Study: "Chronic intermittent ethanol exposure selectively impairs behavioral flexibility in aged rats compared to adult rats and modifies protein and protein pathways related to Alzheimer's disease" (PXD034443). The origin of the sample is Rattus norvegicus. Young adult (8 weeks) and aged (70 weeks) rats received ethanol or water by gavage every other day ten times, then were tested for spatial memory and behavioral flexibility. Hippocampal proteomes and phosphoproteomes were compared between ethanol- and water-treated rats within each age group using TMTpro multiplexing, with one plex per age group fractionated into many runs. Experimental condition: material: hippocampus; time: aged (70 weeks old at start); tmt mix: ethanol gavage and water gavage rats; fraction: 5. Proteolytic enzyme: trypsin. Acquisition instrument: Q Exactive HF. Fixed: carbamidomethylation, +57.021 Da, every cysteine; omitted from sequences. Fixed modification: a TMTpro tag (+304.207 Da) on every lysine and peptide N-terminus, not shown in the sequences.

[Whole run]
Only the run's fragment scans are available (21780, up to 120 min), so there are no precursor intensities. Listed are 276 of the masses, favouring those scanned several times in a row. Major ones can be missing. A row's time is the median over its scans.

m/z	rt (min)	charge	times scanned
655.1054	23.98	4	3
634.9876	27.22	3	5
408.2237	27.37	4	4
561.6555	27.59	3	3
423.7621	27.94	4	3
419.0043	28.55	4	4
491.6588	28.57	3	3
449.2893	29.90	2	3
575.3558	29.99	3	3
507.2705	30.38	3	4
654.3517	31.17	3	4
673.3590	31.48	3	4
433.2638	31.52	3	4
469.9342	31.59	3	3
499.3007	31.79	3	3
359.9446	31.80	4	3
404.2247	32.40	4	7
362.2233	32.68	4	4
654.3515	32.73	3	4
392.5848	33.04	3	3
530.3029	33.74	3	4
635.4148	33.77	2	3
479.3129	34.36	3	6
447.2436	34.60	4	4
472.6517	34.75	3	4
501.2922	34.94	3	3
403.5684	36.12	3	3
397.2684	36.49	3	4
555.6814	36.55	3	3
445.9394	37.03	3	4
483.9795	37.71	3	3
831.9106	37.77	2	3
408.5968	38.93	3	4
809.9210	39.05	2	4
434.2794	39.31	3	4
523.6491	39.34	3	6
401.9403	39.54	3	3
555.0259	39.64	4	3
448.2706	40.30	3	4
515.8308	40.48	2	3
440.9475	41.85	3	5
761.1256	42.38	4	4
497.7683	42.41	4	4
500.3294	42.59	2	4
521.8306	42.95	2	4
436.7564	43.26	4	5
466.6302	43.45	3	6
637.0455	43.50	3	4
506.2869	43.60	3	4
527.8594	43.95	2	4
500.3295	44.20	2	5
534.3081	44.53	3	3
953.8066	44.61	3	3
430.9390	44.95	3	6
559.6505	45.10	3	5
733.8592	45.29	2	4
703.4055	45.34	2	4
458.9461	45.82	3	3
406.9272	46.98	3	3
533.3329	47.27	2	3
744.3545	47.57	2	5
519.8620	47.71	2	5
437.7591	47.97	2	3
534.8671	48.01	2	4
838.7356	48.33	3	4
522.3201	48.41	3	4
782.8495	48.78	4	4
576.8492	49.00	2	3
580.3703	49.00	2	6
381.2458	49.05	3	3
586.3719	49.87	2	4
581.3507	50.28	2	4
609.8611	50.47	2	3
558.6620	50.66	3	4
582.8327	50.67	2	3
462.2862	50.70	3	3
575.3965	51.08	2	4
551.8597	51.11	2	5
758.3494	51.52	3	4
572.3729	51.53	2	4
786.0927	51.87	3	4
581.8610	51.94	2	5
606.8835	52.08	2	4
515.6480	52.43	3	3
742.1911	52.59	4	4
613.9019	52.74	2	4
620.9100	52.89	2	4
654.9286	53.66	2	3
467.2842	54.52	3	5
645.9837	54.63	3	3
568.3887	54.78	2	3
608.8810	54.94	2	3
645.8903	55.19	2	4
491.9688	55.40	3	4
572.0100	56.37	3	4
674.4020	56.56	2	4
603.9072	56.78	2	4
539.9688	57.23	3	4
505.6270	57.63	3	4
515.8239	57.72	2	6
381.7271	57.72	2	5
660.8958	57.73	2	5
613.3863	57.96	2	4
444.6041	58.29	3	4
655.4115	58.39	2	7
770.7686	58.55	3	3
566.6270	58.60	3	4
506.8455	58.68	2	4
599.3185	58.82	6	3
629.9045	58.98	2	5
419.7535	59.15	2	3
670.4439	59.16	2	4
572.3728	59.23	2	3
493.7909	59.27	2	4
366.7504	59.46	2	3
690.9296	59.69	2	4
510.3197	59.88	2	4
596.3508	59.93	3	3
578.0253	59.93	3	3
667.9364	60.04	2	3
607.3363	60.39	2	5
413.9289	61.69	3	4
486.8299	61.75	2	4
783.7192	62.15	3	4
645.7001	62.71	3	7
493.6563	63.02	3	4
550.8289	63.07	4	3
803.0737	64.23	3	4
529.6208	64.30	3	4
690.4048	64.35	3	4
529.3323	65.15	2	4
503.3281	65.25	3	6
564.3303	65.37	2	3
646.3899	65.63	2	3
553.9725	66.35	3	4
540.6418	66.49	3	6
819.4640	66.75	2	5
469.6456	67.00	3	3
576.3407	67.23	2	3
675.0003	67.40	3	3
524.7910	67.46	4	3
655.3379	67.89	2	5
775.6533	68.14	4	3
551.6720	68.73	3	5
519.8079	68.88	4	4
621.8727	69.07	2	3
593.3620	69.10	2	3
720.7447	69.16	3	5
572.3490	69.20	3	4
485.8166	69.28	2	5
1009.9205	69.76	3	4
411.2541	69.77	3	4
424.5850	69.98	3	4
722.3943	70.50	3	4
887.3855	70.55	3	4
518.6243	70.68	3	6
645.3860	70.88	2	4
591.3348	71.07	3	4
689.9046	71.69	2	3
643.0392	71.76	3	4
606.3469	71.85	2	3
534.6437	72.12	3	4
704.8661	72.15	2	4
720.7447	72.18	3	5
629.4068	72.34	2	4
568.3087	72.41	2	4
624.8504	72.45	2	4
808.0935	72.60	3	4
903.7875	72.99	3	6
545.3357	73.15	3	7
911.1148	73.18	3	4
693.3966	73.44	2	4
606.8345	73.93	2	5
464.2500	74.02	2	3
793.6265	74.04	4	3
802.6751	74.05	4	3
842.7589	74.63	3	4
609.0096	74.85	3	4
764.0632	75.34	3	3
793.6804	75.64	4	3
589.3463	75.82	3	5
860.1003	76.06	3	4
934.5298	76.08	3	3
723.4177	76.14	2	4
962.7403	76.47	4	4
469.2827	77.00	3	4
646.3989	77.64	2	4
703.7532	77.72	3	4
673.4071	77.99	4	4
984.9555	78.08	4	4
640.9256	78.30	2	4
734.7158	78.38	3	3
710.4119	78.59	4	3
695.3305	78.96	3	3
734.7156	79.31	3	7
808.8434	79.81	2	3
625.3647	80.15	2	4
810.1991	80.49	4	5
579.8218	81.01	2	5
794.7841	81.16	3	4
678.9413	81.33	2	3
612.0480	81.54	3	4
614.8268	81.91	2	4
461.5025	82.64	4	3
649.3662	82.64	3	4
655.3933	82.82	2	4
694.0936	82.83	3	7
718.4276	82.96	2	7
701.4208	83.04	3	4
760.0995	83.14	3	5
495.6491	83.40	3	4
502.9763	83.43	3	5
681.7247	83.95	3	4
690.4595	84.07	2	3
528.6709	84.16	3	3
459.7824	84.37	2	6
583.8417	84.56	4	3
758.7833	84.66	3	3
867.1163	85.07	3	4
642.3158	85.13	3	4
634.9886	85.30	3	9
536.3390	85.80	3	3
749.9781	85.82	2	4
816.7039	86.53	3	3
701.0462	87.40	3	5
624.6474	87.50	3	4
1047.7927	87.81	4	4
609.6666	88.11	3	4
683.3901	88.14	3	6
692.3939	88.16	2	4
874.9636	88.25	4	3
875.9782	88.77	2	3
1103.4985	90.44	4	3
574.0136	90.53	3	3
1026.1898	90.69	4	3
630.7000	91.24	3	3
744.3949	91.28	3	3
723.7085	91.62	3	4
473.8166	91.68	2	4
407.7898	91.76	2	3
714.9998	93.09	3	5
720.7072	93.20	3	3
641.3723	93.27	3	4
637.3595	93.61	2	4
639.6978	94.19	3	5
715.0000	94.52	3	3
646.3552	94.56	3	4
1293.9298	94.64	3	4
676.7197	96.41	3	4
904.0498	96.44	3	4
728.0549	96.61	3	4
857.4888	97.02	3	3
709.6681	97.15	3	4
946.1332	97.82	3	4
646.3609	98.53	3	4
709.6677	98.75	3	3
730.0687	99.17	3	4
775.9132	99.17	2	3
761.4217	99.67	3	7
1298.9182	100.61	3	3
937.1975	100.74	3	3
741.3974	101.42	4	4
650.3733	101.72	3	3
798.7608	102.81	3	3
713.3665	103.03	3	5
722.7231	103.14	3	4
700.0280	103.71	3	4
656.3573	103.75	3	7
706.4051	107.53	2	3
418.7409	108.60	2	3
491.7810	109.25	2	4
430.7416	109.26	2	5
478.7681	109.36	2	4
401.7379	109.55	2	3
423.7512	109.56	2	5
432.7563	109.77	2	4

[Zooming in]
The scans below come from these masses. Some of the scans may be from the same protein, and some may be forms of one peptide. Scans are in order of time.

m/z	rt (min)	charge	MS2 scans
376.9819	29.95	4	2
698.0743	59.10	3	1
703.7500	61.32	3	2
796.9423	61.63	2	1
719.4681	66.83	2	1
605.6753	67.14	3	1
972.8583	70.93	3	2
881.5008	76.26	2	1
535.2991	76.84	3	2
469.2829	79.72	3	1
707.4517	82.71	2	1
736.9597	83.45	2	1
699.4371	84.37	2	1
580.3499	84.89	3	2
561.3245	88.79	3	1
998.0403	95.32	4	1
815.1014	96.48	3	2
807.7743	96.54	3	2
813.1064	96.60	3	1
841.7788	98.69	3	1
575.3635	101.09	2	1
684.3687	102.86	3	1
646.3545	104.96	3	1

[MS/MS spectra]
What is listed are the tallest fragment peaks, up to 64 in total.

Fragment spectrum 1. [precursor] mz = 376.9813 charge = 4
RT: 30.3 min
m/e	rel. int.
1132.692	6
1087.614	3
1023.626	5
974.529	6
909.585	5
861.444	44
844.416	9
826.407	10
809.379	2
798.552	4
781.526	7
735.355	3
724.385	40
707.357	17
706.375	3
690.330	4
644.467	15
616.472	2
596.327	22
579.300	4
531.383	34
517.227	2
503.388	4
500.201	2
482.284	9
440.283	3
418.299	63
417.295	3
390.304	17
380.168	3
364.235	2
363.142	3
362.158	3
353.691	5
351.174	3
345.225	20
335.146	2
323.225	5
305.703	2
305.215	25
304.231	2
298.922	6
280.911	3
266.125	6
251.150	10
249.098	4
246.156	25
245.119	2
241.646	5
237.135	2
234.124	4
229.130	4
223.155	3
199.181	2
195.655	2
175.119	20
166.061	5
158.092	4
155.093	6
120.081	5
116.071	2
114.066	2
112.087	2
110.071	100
Fragment annotation:
- 110.071: immonium H
- 112.087: immonium R-NH3
- 158.092: y1-NH3
- 175.119: y1
- 223.155: int. LH-CO
- 229.130: y2-NH3
- 237.135: int. HV
- 241.646: y4^2
- 246.156: y2
- 251.150: int. LH
- 266.125: int. HQ
- 305.215: intact tag
- 345.225: y3
- 364.235: int. LLH
- 380.168: int. HQN
- 390.304: a1
- 418.299: b1
- 482.284: y4
- 503.388: a2
- 517.227: int. HQNH
- 531.383: b2
- 579.300: y5-NH3
- 596.327: y5
- 616.472: a3
- 644.467: b3
- 707.357: y6-NH3
- 724.385: y6
- 781.526: b4
- 844.416: y7-NH3
- 861.444: y7
- 909.585: b5
- 974.529: y8
- 1023.626: b6
- 1087.614: y9
Interpretation: LLLHQNHVAR
How sure: high

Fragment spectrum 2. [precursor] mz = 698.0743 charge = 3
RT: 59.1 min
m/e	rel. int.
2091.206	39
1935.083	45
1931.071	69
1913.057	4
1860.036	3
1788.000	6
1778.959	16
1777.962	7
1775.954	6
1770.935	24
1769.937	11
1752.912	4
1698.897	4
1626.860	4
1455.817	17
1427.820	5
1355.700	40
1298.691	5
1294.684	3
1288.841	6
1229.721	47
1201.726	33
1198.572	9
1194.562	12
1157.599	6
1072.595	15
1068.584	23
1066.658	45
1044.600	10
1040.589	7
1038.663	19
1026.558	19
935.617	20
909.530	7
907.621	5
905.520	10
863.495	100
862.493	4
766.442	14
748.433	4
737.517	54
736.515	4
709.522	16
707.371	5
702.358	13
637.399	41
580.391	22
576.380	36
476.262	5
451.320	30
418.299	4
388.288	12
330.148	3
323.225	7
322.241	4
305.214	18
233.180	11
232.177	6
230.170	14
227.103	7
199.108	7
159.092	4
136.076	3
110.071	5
Fragment annotation:
- 136.076: immonium Y
- 159.092: immonium W
- 199.108: int. PT
- 227.103: int. PE
- 305.214: intact tag
- 330.148: int. PTM
- 451.320: y1
- 637.399: y2
- 709.522: a1
- 737.517: b1
- 748.433: y3-H2O
- 766.442: y3
- 863.495: y4
- 907.621: a3
- 935.617: b3
- 1026.558: y5
- 1038.663: a4
- 1066.658: b4
- 1157.599: y6
- 1201.726: a5
- 1229.721: b5
- 1355.700: y8
- 1427.820: a7
- 1455.817: b7
Interpretation: KPTMYPEWK
How sure: high

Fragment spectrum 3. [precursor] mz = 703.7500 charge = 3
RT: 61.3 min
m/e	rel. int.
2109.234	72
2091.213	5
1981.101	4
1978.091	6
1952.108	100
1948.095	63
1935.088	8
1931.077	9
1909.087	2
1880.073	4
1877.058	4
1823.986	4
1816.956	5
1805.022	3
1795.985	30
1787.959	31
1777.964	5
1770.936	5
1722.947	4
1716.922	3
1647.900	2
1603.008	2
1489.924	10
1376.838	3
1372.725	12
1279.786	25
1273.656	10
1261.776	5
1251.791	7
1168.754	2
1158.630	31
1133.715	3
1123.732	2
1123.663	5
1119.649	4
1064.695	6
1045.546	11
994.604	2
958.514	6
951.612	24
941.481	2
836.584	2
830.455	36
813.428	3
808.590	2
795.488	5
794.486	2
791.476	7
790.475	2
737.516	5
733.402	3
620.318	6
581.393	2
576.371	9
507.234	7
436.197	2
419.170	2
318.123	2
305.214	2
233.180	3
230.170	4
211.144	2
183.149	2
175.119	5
Fragment annotation:
- 175.119: y1
- 305.214: intact tag
- 318.123: y2-NH3
- 419.170: y3-NH3
- 436.197: y3
- 507.234: y4
- 576.371: b5^2
- 620.318: y5
- 733.402: y6
- 737.516: b1
- 808.590: a2
- 813.428: y7-NH3
- 830.455: y7
- 836.584: b2
- 941.481: y8-NH3
- 951.612: b3
- 958.514: y8
- 1045.546: y9
- 1064.695: b4
- 1133.715: b5-H2O
- 1158.630: y10
- 1251.791: a6
- 1261.776: b6-H2O
- 1273.656: y11
- 1279.786: b6
- 1372.725: y12
- 1376.838: b7
- 1489.924: b8
- 1603.008: b9
- 2109.234: precursor
Interpretation: KVDLSQPLIATCR
How sure: high

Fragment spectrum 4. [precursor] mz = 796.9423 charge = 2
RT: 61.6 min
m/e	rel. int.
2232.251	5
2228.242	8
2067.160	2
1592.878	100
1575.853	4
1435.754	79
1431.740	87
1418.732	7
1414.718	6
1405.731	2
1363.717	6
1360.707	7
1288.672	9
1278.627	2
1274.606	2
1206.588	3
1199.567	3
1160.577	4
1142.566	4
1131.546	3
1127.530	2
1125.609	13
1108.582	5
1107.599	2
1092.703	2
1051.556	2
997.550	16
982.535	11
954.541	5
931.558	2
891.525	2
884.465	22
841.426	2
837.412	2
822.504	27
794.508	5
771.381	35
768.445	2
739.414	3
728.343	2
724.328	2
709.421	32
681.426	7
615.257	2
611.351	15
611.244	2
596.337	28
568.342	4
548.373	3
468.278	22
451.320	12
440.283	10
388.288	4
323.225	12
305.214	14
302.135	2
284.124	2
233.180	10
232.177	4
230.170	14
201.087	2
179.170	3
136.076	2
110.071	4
Fragment annotation:
- 136.076: immonium Y
- 305.214: intact tag
- 440.283: a1
- 451.320: y1
- 468.278: b1
- 568.342: a2
- 596.337: b2
- 611.351: y2
- 681.426: a3
- 709.421: b3
- 771.381: y3
- 794.508: a4
- 822.504: b4
- 884.465: y4
- 954.541: a5
- 982.535: b5
- 997.550: y5
- 1108.582: y6-NH3
- 1125.609: y6
- 1142.566: b6
- 1592.878: precursor
Interpretation: YQLLCCK
How sure: high

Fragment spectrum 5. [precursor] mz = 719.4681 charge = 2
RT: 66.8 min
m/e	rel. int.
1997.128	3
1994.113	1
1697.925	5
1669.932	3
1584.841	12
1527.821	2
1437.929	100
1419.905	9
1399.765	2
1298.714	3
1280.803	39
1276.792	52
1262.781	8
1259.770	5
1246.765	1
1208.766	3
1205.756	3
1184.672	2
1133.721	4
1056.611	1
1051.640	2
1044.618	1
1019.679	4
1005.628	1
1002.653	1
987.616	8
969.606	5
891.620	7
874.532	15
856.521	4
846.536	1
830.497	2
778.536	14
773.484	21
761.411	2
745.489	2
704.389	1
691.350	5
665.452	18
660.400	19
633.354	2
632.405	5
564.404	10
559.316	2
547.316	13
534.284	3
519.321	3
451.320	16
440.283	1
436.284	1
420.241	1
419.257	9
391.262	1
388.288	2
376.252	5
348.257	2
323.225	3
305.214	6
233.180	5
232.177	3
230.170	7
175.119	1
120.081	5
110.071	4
Fragment annotation:
- 305.214: intact tag
- 391.262: a1
- 419.257: b1
- 451.320: y1
- 519.321: a2
- 547.316: b2
- 564.404: y2
- 632.405: a3
- 660.400: b3
- 665.452: y3
- 745.489: a4
- 773.484: b4
- 778.536: y4
- 846.536: a5
- 856.521: b5-H2O
- 874.532: b5
- 891.620: y5
- 969.606: b6-H2O
- 987.616: b6
- 1002.653: y6-NH3
- 1019.679: y6
- 1437.929: precursor
Interpretation: NQLLTLK
How sure: high

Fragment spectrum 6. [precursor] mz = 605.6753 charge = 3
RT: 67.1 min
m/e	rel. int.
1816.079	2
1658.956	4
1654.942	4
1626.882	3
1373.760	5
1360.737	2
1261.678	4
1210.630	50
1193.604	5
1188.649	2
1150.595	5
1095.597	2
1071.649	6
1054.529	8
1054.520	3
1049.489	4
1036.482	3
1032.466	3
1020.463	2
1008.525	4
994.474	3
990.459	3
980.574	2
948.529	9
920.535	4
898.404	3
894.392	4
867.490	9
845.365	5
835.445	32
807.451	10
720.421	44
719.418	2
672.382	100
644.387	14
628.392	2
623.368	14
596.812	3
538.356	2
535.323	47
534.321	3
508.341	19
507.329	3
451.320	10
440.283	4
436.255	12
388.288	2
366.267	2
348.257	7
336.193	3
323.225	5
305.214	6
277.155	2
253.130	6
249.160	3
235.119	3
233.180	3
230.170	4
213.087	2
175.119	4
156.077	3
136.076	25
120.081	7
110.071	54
Fragment annotation:
- 110.071: immonium H
- 120.081: immonium F
- 136.076: immonium Y
- 213.087: int. PD
- 249.160: int. YL-CO
- 277.155: int. YL
- 305.214: intact tag
- 436.255: b1
- 451.320: y1
- 507.329: a2
- 508.341: y2
- 535.323: b2
- 623.368: y3
- 644.387: a3
- 672.382: b3
- 720.421: y4
- 807.451: a4
- 835.445: b4
- 867.490: y5
- 920.535: a5
- 948.529: b5
- 980.574: y6
- 1095.597: b6
Interpretation: MVHYLFPDGK
How sure: high

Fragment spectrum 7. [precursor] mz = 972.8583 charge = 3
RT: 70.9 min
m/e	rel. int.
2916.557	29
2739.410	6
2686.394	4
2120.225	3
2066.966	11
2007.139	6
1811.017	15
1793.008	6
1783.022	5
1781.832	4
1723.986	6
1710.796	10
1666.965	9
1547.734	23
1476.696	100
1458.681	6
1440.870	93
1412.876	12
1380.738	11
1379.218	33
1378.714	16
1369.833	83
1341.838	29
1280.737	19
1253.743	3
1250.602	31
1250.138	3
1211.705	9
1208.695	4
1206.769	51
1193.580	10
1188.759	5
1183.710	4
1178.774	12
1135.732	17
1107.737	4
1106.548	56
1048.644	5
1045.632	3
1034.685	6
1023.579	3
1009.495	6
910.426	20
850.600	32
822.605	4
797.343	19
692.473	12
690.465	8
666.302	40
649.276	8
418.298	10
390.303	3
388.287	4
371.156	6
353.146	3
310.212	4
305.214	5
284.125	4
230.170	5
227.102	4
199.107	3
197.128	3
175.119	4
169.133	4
Fragment annotation:
- 169.133: int. PV-CO
- 175.119: y1
- 197.128: int. PV
- 199.107: int. PE-CO
- 227.102: int. PE
- 284.125: int. PEG
- 305.214: intact tag
- 310.212: int. PVL
- 371.156: int. PEGS
- 390.303: a1
- 418.298: b1
- 649.276: y5-NH3
- 666.302: y5
- 797.343: y6
- 822.605: a2
- 850.600: b2
- 910.426: y7
- 1009.495: y8
- 1034.685: b4
- 1106.548: y9
- 1107.737: a5
- 1135.732: b5
- 1178.774: a6
- 1188.759: b6-H2O
- 1193.580: y10
- 1206.769: b6
- 1250.138: y20^2
- 1250.602: y11
- 1341.838: a7
- 1369.833: b7
- 1412.876: a8
- 1440.870: b8
- 1458.681: y13-H2O
- 1476.696: y13
- 1547.734: y14
- 1666.965: b10
- 1710.796: y15
- 1723.986: b11
- 1781.832: y16
- 1783.022: a12
- 1793.008: b12-H2O
- 1811.017: b12
- 2007.139: b14
- 2066.966: y19
- 2120.225: b15
- 2916.557: precursor
Interpretation: LKPSTAYAPEGSPVLMPAYCR
How sure: high

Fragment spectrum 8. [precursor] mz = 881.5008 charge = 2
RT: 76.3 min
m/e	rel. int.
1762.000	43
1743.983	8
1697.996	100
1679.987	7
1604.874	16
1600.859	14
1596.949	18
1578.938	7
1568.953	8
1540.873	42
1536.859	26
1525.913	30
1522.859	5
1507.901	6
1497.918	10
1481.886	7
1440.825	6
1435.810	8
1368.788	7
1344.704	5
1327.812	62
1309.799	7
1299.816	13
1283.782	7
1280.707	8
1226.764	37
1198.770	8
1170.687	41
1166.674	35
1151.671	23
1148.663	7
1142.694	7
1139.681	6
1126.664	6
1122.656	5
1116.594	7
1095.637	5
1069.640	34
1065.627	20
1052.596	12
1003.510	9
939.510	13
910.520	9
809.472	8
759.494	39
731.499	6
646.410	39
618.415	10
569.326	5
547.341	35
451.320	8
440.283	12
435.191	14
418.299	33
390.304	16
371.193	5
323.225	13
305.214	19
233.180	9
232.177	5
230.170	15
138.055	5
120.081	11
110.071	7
Fragment annotation: none made
Interpretation: none found

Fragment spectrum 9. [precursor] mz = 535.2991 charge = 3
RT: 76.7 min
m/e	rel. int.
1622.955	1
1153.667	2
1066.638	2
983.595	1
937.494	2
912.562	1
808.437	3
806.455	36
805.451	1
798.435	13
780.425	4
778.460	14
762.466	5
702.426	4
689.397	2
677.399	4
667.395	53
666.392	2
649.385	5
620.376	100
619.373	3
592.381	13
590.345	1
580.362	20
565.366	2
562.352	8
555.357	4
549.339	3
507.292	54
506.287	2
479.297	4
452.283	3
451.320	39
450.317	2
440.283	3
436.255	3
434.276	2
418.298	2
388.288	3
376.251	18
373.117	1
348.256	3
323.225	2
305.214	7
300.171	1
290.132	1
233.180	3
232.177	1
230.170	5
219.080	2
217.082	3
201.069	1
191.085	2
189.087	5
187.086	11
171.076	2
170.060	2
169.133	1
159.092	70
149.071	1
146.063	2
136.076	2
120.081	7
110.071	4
Fragment annotation:
- 159.092: immonium W
- 189.087: int. SE-CO
- 191.085: int. MS-CO
- 201.069: int. MS-H2O
- 217.082: int. SE
- 219.080: int. MS
- 300.171: int. LW
- 305.214: intact tag
- 348.256: a1
- 376.251: b1
- 451.320: y1
- 479.297: a2
- 507.292: b2
- 562.352: y2-H2O
- 580.362: y2
- 592.381: a3
- 620.376: b3
- 649.385: y3-H2O
- 667.395: y3
- 778.460: a4
- 780.425: y4-H2O
- 798.435: y4
- 806.455: b4
- 937.494: b5
Interpretation: AMLWMSEK
How sure: high

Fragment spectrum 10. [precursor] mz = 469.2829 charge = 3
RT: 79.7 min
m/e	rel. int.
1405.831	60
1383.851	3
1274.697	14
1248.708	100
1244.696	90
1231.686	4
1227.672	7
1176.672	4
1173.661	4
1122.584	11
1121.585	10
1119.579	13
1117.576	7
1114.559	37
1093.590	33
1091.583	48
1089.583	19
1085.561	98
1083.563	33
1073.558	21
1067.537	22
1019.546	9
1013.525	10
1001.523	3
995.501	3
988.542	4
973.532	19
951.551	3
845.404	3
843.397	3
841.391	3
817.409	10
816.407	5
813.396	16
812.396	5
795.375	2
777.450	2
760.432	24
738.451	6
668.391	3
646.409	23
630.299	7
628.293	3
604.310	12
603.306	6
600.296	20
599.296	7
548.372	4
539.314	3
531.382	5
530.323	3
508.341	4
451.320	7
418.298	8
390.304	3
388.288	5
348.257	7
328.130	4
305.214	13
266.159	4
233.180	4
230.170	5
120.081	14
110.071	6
Fragment annotation:
- 305.214: intact tag
- 390.304: a1
- 418.298: b1
- 451.320: y1
- 508.341: y2
- 531.382: b2
- 668.391: b3
- 738.451: y4
- 988.542: y6
- 1405.831: precursor
Interpretation: LLDMVGK with a sodium ion in place of a proton (+21.982 Da) (unlocalised)
How sure: low

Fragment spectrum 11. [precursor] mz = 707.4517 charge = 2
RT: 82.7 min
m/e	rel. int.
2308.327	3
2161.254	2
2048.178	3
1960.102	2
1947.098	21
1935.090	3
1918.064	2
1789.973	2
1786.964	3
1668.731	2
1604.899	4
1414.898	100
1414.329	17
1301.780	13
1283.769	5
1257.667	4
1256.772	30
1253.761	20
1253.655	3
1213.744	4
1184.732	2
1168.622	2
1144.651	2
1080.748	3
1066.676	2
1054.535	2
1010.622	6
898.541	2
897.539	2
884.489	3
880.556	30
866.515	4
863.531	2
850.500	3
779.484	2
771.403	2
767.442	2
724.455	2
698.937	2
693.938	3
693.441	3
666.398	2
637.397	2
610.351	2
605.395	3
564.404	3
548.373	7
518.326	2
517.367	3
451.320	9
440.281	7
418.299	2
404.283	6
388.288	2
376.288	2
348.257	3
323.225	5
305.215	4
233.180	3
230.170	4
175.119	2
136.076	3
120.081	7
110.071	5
Fragment annotation:
- 120.081: immonium F
- 305.215: intact tag
- 376.288: a1
- 404.283: b1
- 451.320: y1
- 517.367: b2
- 564.404: y2
- 693.441: y3
- 698.937: precursor-NH3^2
- 850.500: b5
- 897.539: y5
- 1010.622: y6
Interpretation: VLGFELK
How sure: fairly high

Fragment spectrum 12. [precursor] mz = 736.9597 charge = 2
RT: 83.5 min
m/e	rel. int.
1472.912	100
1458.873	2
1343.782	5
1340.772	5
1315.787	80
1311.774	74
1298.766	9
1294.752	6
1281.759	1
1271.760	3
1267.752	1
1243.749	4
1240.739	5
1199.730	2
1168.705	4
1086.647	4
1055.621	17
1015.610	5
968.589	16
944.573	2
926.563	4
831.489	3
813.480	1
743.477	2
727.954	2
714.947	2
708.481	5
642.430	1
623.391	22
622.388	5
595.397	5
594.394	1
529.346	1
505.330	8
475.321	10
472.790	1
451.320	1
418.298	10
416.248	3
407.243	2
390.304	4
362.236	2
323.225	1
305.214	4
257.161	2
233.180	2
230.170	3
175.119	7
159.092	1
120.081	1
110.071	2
Fragment annotation:
- 175.119: y1
- 257.161: y2-NH3
- 305.214: intact tag
- 390.304: a1
- 418.298: b1
- 505.330: b2
- 529.346: y5
- 642.430: y6
- 727.954: precursor-H2O^2
- 743.477: y7
- 813.480: b5-H2O
- 831.489: b5
- 926.563: b6-H2O
- 944.573: b6
- 968.589: y9
- 1015.610: b7
- 1055.621: y10
- 1086.647: b8
- 1199.730: b9
- 1472.912: precursor
Interpretation: LSPQTLAAIVR
How sure: high

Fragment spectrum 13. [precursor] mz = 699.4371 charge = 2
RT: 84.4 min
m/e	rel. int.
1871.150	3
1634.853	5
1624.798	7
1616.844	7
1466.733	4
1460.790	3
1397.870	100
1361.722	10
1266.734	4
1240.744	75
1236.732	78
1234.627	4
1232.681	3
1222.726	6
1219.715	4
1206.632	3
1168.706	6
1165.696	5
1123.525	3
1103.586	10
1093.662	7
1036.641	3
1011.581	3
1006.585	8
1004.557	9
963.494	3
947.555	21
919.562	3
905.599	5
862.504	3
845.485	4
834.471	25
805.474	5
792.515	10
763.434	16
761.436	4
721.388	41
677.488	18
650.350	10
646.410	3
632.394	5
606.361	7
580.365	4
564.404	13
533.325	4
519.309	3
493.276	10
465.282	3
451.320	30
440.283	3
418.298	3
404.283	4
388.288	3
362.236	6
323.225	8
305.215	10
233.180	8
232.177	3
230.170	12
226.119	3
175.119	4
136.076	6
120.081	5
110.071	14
Fragment annotation:
- 305.215: intact tag
- 362.236: b1
- 451.320: y1
- 465.282: a2
- 493.276: b2
- 564.404: y2
- 606.361: b3
- 677.488: y3
- 721.388: b4
- 792.515: y4
- 834.471: b5
- 905.599: y5
- 919.562: a6
- 947.555: b6
- 1036.641: y6
- 1397.870: precursor
Interpretation: GMLDLLK
How sure: high

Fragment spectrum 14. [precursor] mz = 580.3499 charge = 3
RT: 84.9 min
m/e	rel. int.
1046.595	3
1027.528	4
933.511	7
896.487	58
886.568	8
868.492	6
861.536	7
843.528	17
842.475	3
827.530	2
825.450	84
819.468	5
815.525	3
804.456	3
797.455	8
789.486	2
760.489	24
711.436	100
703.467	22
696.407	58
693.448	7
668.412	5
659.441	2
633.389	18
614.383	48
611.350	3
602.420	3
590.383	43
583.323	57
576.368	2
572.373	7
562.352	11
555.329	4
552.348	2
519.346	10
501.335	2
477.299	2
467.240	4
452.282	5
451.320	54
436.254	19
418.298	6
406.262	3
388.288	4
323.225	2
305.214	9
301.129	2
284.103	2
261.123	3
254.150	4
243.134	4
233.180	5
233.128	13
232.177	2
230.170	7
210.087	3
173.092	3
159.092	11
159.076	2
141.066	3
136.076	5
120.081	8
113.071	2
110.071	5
Fragment annotation:
- 159.092: immonium W
- 305.214: intact tag
- 406.262: b1
- 451.320: y1
- 501.335: b2-H2O
- 519.346: b2
- 562.352: y2-H2O
- 633.389: b3
- 693.448: y3
- 819.468: b4
- 933.511: b5
- 1046.595: b6
Interpretation: TINWNLLEK
How sure: high
Apparently also in the isolation window: MFLEAMPYK/3 at m/z 579.99, with b2 583.323, y2 614.383, b3 696.407, y3 711.436, b4 825.450, y4 842.475, b5 896.487, b6 1027.528

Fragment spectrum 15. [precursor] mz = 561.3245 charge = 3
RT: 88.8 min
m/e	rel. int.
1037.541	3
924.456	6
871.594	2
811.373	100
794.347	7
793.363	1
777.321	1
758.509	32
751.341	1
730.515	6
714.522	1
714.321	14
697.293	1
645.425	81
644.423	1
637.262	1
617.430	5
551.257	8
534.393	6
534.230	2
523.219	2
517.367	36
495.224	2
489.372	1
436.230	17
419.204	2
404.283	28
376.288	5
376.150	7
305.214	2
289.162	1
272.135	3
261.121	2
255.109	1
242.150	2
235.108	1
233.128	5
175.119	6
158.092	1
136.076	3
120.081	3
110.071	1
Fragment annotation:
- 120.081: immonium F
- 136.076: immonium Y
- 158.092: y1-NH3
- 175.119: y1
- 242.150: int. IQ
- 272.135: y2-NH3
- 289.162: y2
- 305.214: intact tag
- 376.150: int. PYD
- 376.288: a1
- 404.283: b1
- 419.204: y3-NH3
- 436.230: y3
- 489.372: a2
- 517.367: b2
- 523.219: int. PYDF
- 534.230: y4-NH3
- 551.257: y4
- 617.430: a3
- 637.262: int. PYDFN
- 645.425: b3
- 697.293: y5-NH3
- 714.321: y5
- 730.515: a4
- 758.509: b4
- 793.363: y6-H2O
- 794.347: y6-NH3
- 811.373: y6
- 871.594: b5
- 924.456: y7
- 1037.541: y8
Interpretation: VIQIIPYDFNR
How sure: high

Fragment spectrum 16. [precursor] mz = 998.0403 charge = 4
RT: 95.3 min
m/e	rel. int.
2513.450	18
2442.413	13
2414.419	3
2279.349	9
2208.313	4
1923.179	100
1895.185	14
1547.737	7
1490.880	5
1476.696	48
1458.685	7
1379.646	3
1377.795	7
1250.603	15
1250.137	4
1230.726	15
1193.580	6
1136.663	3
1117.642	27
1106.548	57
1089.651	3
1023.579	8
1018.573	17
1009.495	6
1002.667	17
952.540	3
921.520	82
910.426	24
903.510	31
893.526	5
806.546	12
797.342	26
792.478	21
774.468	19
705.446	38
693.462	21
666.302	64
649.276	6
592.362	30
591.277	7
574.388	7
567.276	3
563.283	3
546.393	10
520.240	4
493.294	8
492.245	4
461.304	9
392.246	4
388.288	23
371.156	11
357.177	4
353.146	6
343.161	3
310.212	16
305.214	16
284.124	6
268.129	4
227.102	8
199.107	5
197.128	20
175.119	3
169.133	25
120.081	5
Against scan 7, this peptide measures about 1072.58 Da heavier. Shared peaks include that scan's y7, y8, y9, y10, y11, y13, y14 and y20^2. Shifted by that mass: that scan's b1 to 1490.880 (b11 here), b2 to 1923.179 (b12 here), b5 to 2208.313 (b15 here), b6 to 2279.349 (b16 here), b7 to 2442.413 (b17 here).
Fragment annotation:
- 120.081: immonium F
- 169.133: int. PV-CO
- 175.119: y1
- 197.128: int. PV
- 199.107: int. EP-CO
- 227.102: int. EP
- 284.124: int. PEG
- 305.214: intact tag
- 310.212: int. PVL
- 357.177: int. PSTA
- 371.156: int. PEGS
- 392.246: b1
- 493.294: b2
- 520.240: int. PSTAY
- 546.393: int. LK
- 567.276: int. PEGSPV
- 591.277: int. PSTAYA
- 592.362: b3
- 649.276: y5-NH3
- 666.302: y5
- 693.462: int. FLK
- 705.446: b4
- 774.468: b5-H2O
- 792.478: b5
- 797.342: y6
- 806.546: int. LFLK
- 893.526: a6
- 903.510: b6-H2O
- 910.426: y7
- 921.520: b6
- 1002.667: int. PVLFLK
- 1009.495: y8
- 1018.573: b7
- 1089.651: a8
- 1106.548: y9
- 1117.642: b8
- 1193.580: y10
- 1230.726: b9
- 1250.137: y20^2
- 1250.603: y11
- 1377.795: b10
- 1379.646: y12
- 1458.685: y13-H2O
- 1476.696: y13
- 1490.880: b11
- 1547.737: y14
- 1895.185: a12
- 1923.179: b12
- 2208.313: b15
- 2279.349: b16
- 2414.419: a17
- 2442.413: b17
- 2513.450: b18
Interpretation: STVLSEPVLFLKPSTAYAPEGSPVLMPAYCR
How sure: high

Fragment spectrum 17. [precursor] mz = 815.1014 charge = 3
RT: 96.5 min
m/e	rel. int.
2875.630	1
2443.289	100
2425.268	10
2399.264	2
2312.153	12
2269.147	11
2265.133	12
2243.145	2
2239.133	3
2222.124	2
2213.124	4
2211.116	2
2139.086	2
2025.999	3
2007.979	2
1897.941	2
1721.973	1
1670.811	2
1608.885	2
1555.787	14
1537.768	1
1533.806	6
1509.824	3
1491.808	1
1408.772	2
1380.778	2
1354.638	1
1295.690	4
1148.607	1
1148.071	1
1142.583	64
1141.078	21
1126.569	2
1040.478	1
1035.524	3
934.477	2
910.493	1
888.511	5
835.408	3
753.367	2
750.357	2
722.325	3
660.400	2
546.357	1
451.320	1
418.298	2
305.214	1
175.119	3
Fragment annotation:
- 175.119: y1
- 305.214: intact tag
- 418.298: b1
- 546.357: b2
- 660.400: b3
- 722.325: y6
- 835.408: y7
- 910.493: b5
- 934.477: y8
- 1035.524: y9
- 1148.607: y10
- 1295.690: b9
- 1380.778: a10
- 1408.772: b10
- 1491.808: b11-H2O
- 1509.824: b11
- 1533.806: y14
- 1608.885: b12
- 1670.811: y15
- 1721.973: b13
- 1897.941: y17
- 2007.979: y18-H2O
- 2025.999: y18
- 2443.289: precursor
Interpretation: LQNLDALSNLTVLSMQSNR with a sodium ion in place of a proton (+21.982 Da); the site is not settled
How sure: fairly high

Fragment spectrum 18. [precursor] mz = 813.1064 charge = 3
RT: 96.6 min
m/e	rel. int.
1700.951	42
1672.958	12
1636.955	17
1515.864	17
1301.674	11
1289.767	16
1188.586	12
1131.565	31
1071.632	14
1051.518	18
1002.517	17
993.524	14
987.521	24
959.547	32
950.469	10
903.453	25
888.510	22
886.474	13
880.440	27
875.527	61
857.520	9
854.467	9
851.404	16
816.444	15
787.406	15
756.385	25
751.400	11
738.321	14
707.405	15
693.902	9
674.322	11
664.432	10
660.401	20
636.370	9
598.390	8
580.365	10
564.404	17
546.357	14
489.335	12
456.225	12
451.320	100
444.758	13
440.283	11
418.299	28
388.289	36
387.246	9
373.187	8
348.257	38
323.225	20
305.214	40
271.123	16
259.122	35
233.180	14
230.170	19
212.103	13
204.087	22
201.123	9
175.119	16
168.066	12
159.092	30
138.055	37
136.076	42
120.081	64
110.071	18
Against scan 17, this peptide measures about 5.99 Da lighter. Recurring here: scan 17's b1, b2, b3 and y1.
Fragment annotation:
- 175.119: y1
- 305.214: intact tag
- 418.299: b1
- 546.357: b2
- 660.401: b3
- 674.322: y6-CH4SO
- 738.321: y6
- 787.406: y7-CH4SO
- 851.404: y7
- 886.474: y8-CH4SO
- 888.510: b5
- 950.469: y8
- 959.547: b6
- 987.521: y9-CH4SO
- 1051.518: y9
- 1301.674: y12-CH4SO
Interpretation: LQNLDALSNLTVLSM(+15.99)QSNR
How sure: high

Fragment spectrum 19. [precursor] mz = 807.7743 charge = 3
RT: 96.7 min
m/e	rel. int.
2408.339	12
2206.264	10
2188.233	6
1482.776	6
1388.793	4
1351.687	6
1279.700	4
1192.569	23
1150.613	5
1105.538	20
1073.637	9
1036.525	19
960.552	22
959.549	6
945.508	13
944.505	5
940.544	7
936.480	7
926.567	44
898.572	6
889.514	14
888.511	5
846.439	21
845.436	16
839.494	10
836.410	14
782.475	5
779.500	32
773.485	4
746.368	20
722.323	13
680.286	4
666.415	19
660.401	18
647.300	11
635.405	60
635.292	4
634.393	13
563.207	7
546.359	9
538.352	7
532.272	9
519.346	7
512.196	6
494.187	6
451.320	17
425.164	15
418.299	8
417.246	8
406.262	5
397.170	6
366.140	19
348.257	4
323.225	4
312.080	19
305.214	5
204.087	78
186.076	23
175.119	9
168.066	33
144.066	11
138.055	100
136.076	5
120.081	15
Compared with scan 18, this peptide measures about 16.00 Da lighter. Shared peaks include that scan's b1, b2, b3, b5, b6 and y1. Moved by the same mass: that scan's y6 to 722.323.
Fragment annotation:
- 175.119: y1
- 305.214: intact tag
- 418.299: b1
- 546.359: b2
- 635.292: y5
- 660.401: b3
- 722.323: y6
- 773.485: b4
- 888.511: b5
- 959.549: b6
Interpretation: LQNLDALSNLTVLSMQSNR
How sure: fairly high

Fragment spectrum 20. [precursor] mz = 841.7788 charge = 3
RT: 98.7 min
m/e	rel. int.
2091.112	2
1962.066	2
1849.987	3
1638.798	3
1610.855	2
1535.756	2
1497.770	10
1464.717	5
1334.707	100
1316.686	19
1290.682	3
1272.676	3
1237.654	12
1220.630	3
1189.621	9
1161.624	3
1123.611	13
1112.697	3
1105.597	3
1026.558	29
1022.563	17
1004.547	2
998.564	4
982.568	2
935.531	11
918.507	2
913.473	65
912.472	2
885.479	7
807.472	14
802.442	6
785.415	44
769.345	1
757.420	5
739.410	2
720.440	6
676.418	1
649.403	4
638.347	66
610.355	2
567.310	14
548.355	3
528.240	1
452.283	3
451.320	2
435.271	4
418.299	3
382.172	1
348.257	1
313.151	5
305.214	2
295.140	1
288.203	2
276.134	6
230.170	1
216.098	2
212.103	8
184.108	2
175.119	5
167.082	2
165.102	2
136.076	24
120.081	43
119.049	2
Fragment annotation:
- 120.081: immonium F
- 136.076: immonium Y
- 175.119: y1
- 184.108: int. PN-CO
- 212.103: int. PN
- 216.098: int. NT
- 276.134: int. FQ
- 288.203: y2
- 295.140: int. PNT-H2O
- 305.214: intact tag
- 313.151: int. PNT
- 435.271: y3
- 452.283: b1
- 528.240: int. PNTSQ
- 548.355: y4
- 567.310: b2
- 610.355: a3
- 638.347: b3
- 649.403: y5
- 720.440: y6
- 757.420: a4
- 785.415: b4
- 807.472: y7
- 885.479: a5
- 913.473: b5
- 918.507: y8-NH3
- 935.531: y8
- 998.564: a6
- 1004.547: y9-H2O
- 1022.563: y9
- 1026.558: b6
- 1105.597: y10-H2O
- 1123.611: y10
- 1161.624: a7
- 1189.621: b7
- 1220.630: y11-NH3
- 1237.654: y11
- 1316.686: y12-H2O
- 1334.707: y12
- 1497.770: y13
- 1610.855: y14
Interpretation: FDAFQLYPNTSQSATLFLR
How sure: high

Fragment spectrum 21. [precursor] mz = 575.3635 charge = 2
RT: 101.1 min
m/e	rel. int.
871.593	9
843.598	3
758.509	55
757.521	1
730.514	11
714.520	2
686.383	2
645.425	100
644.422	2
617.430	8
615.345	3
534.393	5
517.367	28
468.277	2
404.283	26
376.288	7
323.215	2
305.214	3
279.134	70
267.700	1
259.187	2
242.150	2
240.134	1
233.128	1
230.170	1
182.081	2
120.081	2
Fragment annotation:
- 182.081: y1
- 242.150: int. IQ
- 279.134: y2
- 305.214: intact tag
- 376.288: a1
- 404.283: b1
- 517.367: b2
- 617.430: a3
- 645.425: b3
- 730.514: a4
- 758.509: b4
- 843.598: a5
- 871.593: b5
Interpretation: VIQIIPY
How sure: low
Other candidates: VLQIIPY [low]

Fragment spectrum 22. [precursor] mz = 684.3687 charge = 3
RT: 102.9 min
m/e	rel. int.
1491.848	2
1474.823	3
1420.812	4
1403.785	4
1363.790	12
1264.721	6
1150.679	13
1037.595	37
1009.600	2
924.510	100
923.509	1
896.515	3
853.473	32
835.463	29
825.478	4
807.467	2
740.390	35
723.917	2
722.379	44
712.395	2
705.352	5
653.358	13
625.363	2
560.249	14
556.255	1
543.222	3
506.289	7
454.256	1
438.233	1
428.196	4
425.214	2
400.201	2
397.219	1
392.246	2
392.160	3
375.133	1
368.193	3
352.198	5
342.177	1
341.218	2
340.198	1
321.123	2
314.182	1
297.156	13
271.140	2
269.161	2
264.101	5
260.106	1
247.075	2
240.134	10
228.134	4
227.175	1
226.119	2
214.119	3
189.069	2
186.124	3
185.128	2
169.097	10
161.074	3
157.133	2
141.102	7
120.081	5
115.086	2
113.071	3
Fragment annotation:
- 120.081: immonium F
- 141.102: int. AP-CO
- 157.133: int. LA-CO
- 161.074: int. GM-CO
- 169.097: int. AP
- 185.128: int. LA
- 186.124: int. NV-CO
- 189.069: int. GM
- 214.119: int. NV
- 226.119: int. GAP
- 227.175: int. IL
- 228.134: int. LN
- 240.134: int. APA
- 247.075: y2-NH3
- 260.106: int. AGM
- 264.101: y2
- 271.140: int. NVG
- 297.156: int. GAPA
- 321.123: y3
- 341.218: int. ILN
- 342.177: int. NVGA
- 375.133: y4-NH3
- 392.160: y4
- 392.246: b1
- 428.196: int. PAAGM
- 506.289: b2
- 543.222: y6-NH3
- 560.249: y6
- 625.363: a3
- 653.358: b3
- 712.395: a4
- 722.379: b4-H2O
- 740.390: b4
- 825.478: a5
- 835.463: b5-H2O
- 853.473: b5
- 896.515: a6
- 924.510: b6
- 1009.600: a7
- 1037.595: b7
- 1150.679: b8
- 1264.721: b9
- 1363.790: b10
- 1403.785: b11-NH3
- 1420.812: b11
- 1474.823: b12-NH3
- 1491.848: b12
Interpretation: SNFSLAILNVGAPAAGMN
How sure: high

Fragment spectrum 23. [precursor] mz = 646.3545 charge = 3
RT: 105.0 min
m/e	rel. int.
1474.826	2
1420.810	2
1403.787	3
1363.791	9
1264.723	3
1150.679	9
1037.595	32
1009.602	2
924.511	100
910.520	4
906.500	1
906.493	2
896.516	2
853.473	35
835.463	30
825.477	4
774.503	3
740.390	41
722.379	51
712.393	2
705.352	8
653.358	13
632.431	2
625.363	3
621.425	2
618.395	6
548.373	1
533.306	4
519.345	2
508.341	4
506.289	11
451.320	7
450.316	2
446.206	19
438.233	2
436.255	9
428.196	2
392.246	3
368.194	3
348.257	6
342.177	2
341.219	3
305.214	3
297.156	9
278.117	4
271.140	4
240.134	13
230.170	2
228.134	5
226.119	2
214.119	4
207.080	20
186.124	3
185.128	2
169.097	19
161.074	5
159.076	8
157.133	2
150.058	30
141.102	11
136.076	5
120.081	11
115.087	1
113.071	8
Against scan 22, this peptide measures about 114.04 Da lighter. The peaks in common include that scan's b4, b5, b6, b7, b8, b9, b10 and b11. Moved by the same mass: that scan's y2 to 150.058 (y1 here), y3 to 207.080 (y2 here), y4 to 278.117 (y3 here), y6 to 446.206 (y5 here).
Fragment annotation:
- 120.081: immonium F
- 141.102: int. AP-CO
- 150.058: y1
- 157.133: int. LA-CO
- 169.097: int. AP
- 185.128: int. LA
- 186.124: int. NV-CO
- 207.080: y2
- 214.119: int. NV
- 226.119: int. GAP
- 228.134: int. LN
- 240.134: int. APA
- 271.140: int. NVG
- 278.117: y3
- 297.156: int. GAPA
- 305.214: intact tag
- 341.219: int. ILN
- 342.177: int. NVGA
- 392.246: b1
- 446.206: y5
- 506.289: b2
- 625.363: a3
- 653.358: b3
- 712.393: a4
- 722.379: b4-H2O
- 740.390: b4
- 825.477: a5
- 835.463: b5-H2O
- 853.473: b5
- 896.516: a6
- 906.500: b6-H2O
- 924.511: b6
- 1009.602: a7
- 1037.595: b7
- 1150.679: b8
- 1264.723: b9
- 1363.791: b10
- 1403.787: b11-NH3
- 1420.810: b11
- 1474.826: b12-NH3
Interpretation: SNFSLAILNVGAPAAGM
How sure: high

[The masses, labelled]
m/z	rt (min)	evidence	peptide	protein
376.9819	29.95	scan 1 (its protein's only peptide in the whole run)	LLLHQNHVAR	Rtn4r (rests on one peptide)
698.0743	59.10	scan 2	KPTMYPEWK	Prkcd
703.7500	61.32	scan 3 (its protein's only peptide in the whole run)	KVDLSQPLIATCR	Tst (rests on one peptide)
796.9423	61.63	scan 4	YQLLCCK	Tbce
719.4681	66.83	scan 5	NQLLTLK	Tbce
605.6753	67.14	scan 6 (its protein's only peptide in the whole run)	MVHYLFPDGK	Dpcd (rests on one peptide)
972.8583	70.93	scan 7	LKPSTAYAPEGSPVLMPAYCR	Fahd1
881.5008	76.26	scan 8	unknown	-
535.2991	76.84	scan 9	AMLWMSEK	Pfkl
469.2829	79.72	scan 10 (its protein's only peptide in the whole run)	LLDMVGK and a sodium ion in place of a proton (+21.982 Da), position not fixed by the fragments (only a guess)	Rheb, if the peptide is right (rests on one peptide)
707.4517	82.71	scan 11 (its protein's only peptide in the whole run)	VLGFELK	Wdsub1 (rests on one peptide)
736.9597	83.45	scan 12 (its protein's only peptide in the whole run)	LSPQTLAAIVR	Gca (rests on one peptide)
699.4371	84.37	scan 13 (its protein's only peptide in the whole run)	GMLDLLK	Madd (rests on one peptide)
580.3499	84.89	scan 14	TINWNLLEK	Prkcd
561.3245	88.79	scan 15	VIQIIPYDFNR	Ptpre
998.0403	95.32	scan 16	STVLSEPVLFLKPSTAYAPEGSPVLMPAYCR	Fahd1
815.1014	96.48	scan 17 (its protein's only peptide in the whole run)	LQNLDALSNLTVLSMQSNR plus a sodium ion in place of a proton (+21.982 Da), site not determined	Ppp1r7 (rests on one peptide)
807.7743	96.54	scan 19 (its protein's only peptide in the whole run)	LQNLDALSNLTVLSMQSNR	Ppp1r7 (rests on one peptide)
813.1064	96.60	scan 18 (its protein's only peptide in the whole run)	LQNLDALSNLTVLSM(+15.99)QSNR	Ppp1r7 (rests on one peptide)
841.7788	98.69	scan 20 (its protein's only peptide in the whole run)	FDAFQLYPNTSQSATLFLR	Speg (rests on one peptide)
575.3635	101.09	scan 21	VIQIIPY (I or L uncertain)	Ptpre (or a close relative)
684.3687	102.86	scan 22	SNFSLAILNVGAPAAGMN	Pfkl
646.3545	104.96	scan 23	SNFSLAILNVGAPAAGM	Pfkl

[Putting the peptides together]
- Scans 2 and 14: 2 peptides of Protein kinase C delta type (Prkcd, P09215). These scans cover residues 48-56 and 603-611 of its 673 residues.
- Scans 4 and 5: 2 peptides of Tubulin-specific chaperone E (Tbce, Q5FVQ9). These scans cover residues 415-421 and 440-446 of its 524 residues.
- Scans 7 and 16: 2 peptides of Oxaloacetate tautomerase FAHD1, mitochondrial (Fahd1, Q6AYQ8). These scans cover residues 33-63 of its 221 residues.
- Scans 9, 22 and 23: 3 peptides of ATP-dependent 6-phosphofructokinase, liver type (Pfkl, P30835). These scans cover residues 398-415 and 682-689 of its 780 residues.
- Scans 15 and 21: 2 peptides of Receptor-type tyrosine-protein phosphatase epsilon (Ptpre, B2GV87). These scans cover residues 456-466 of its 699 residues. 1 of the peptides could also come from a close relative.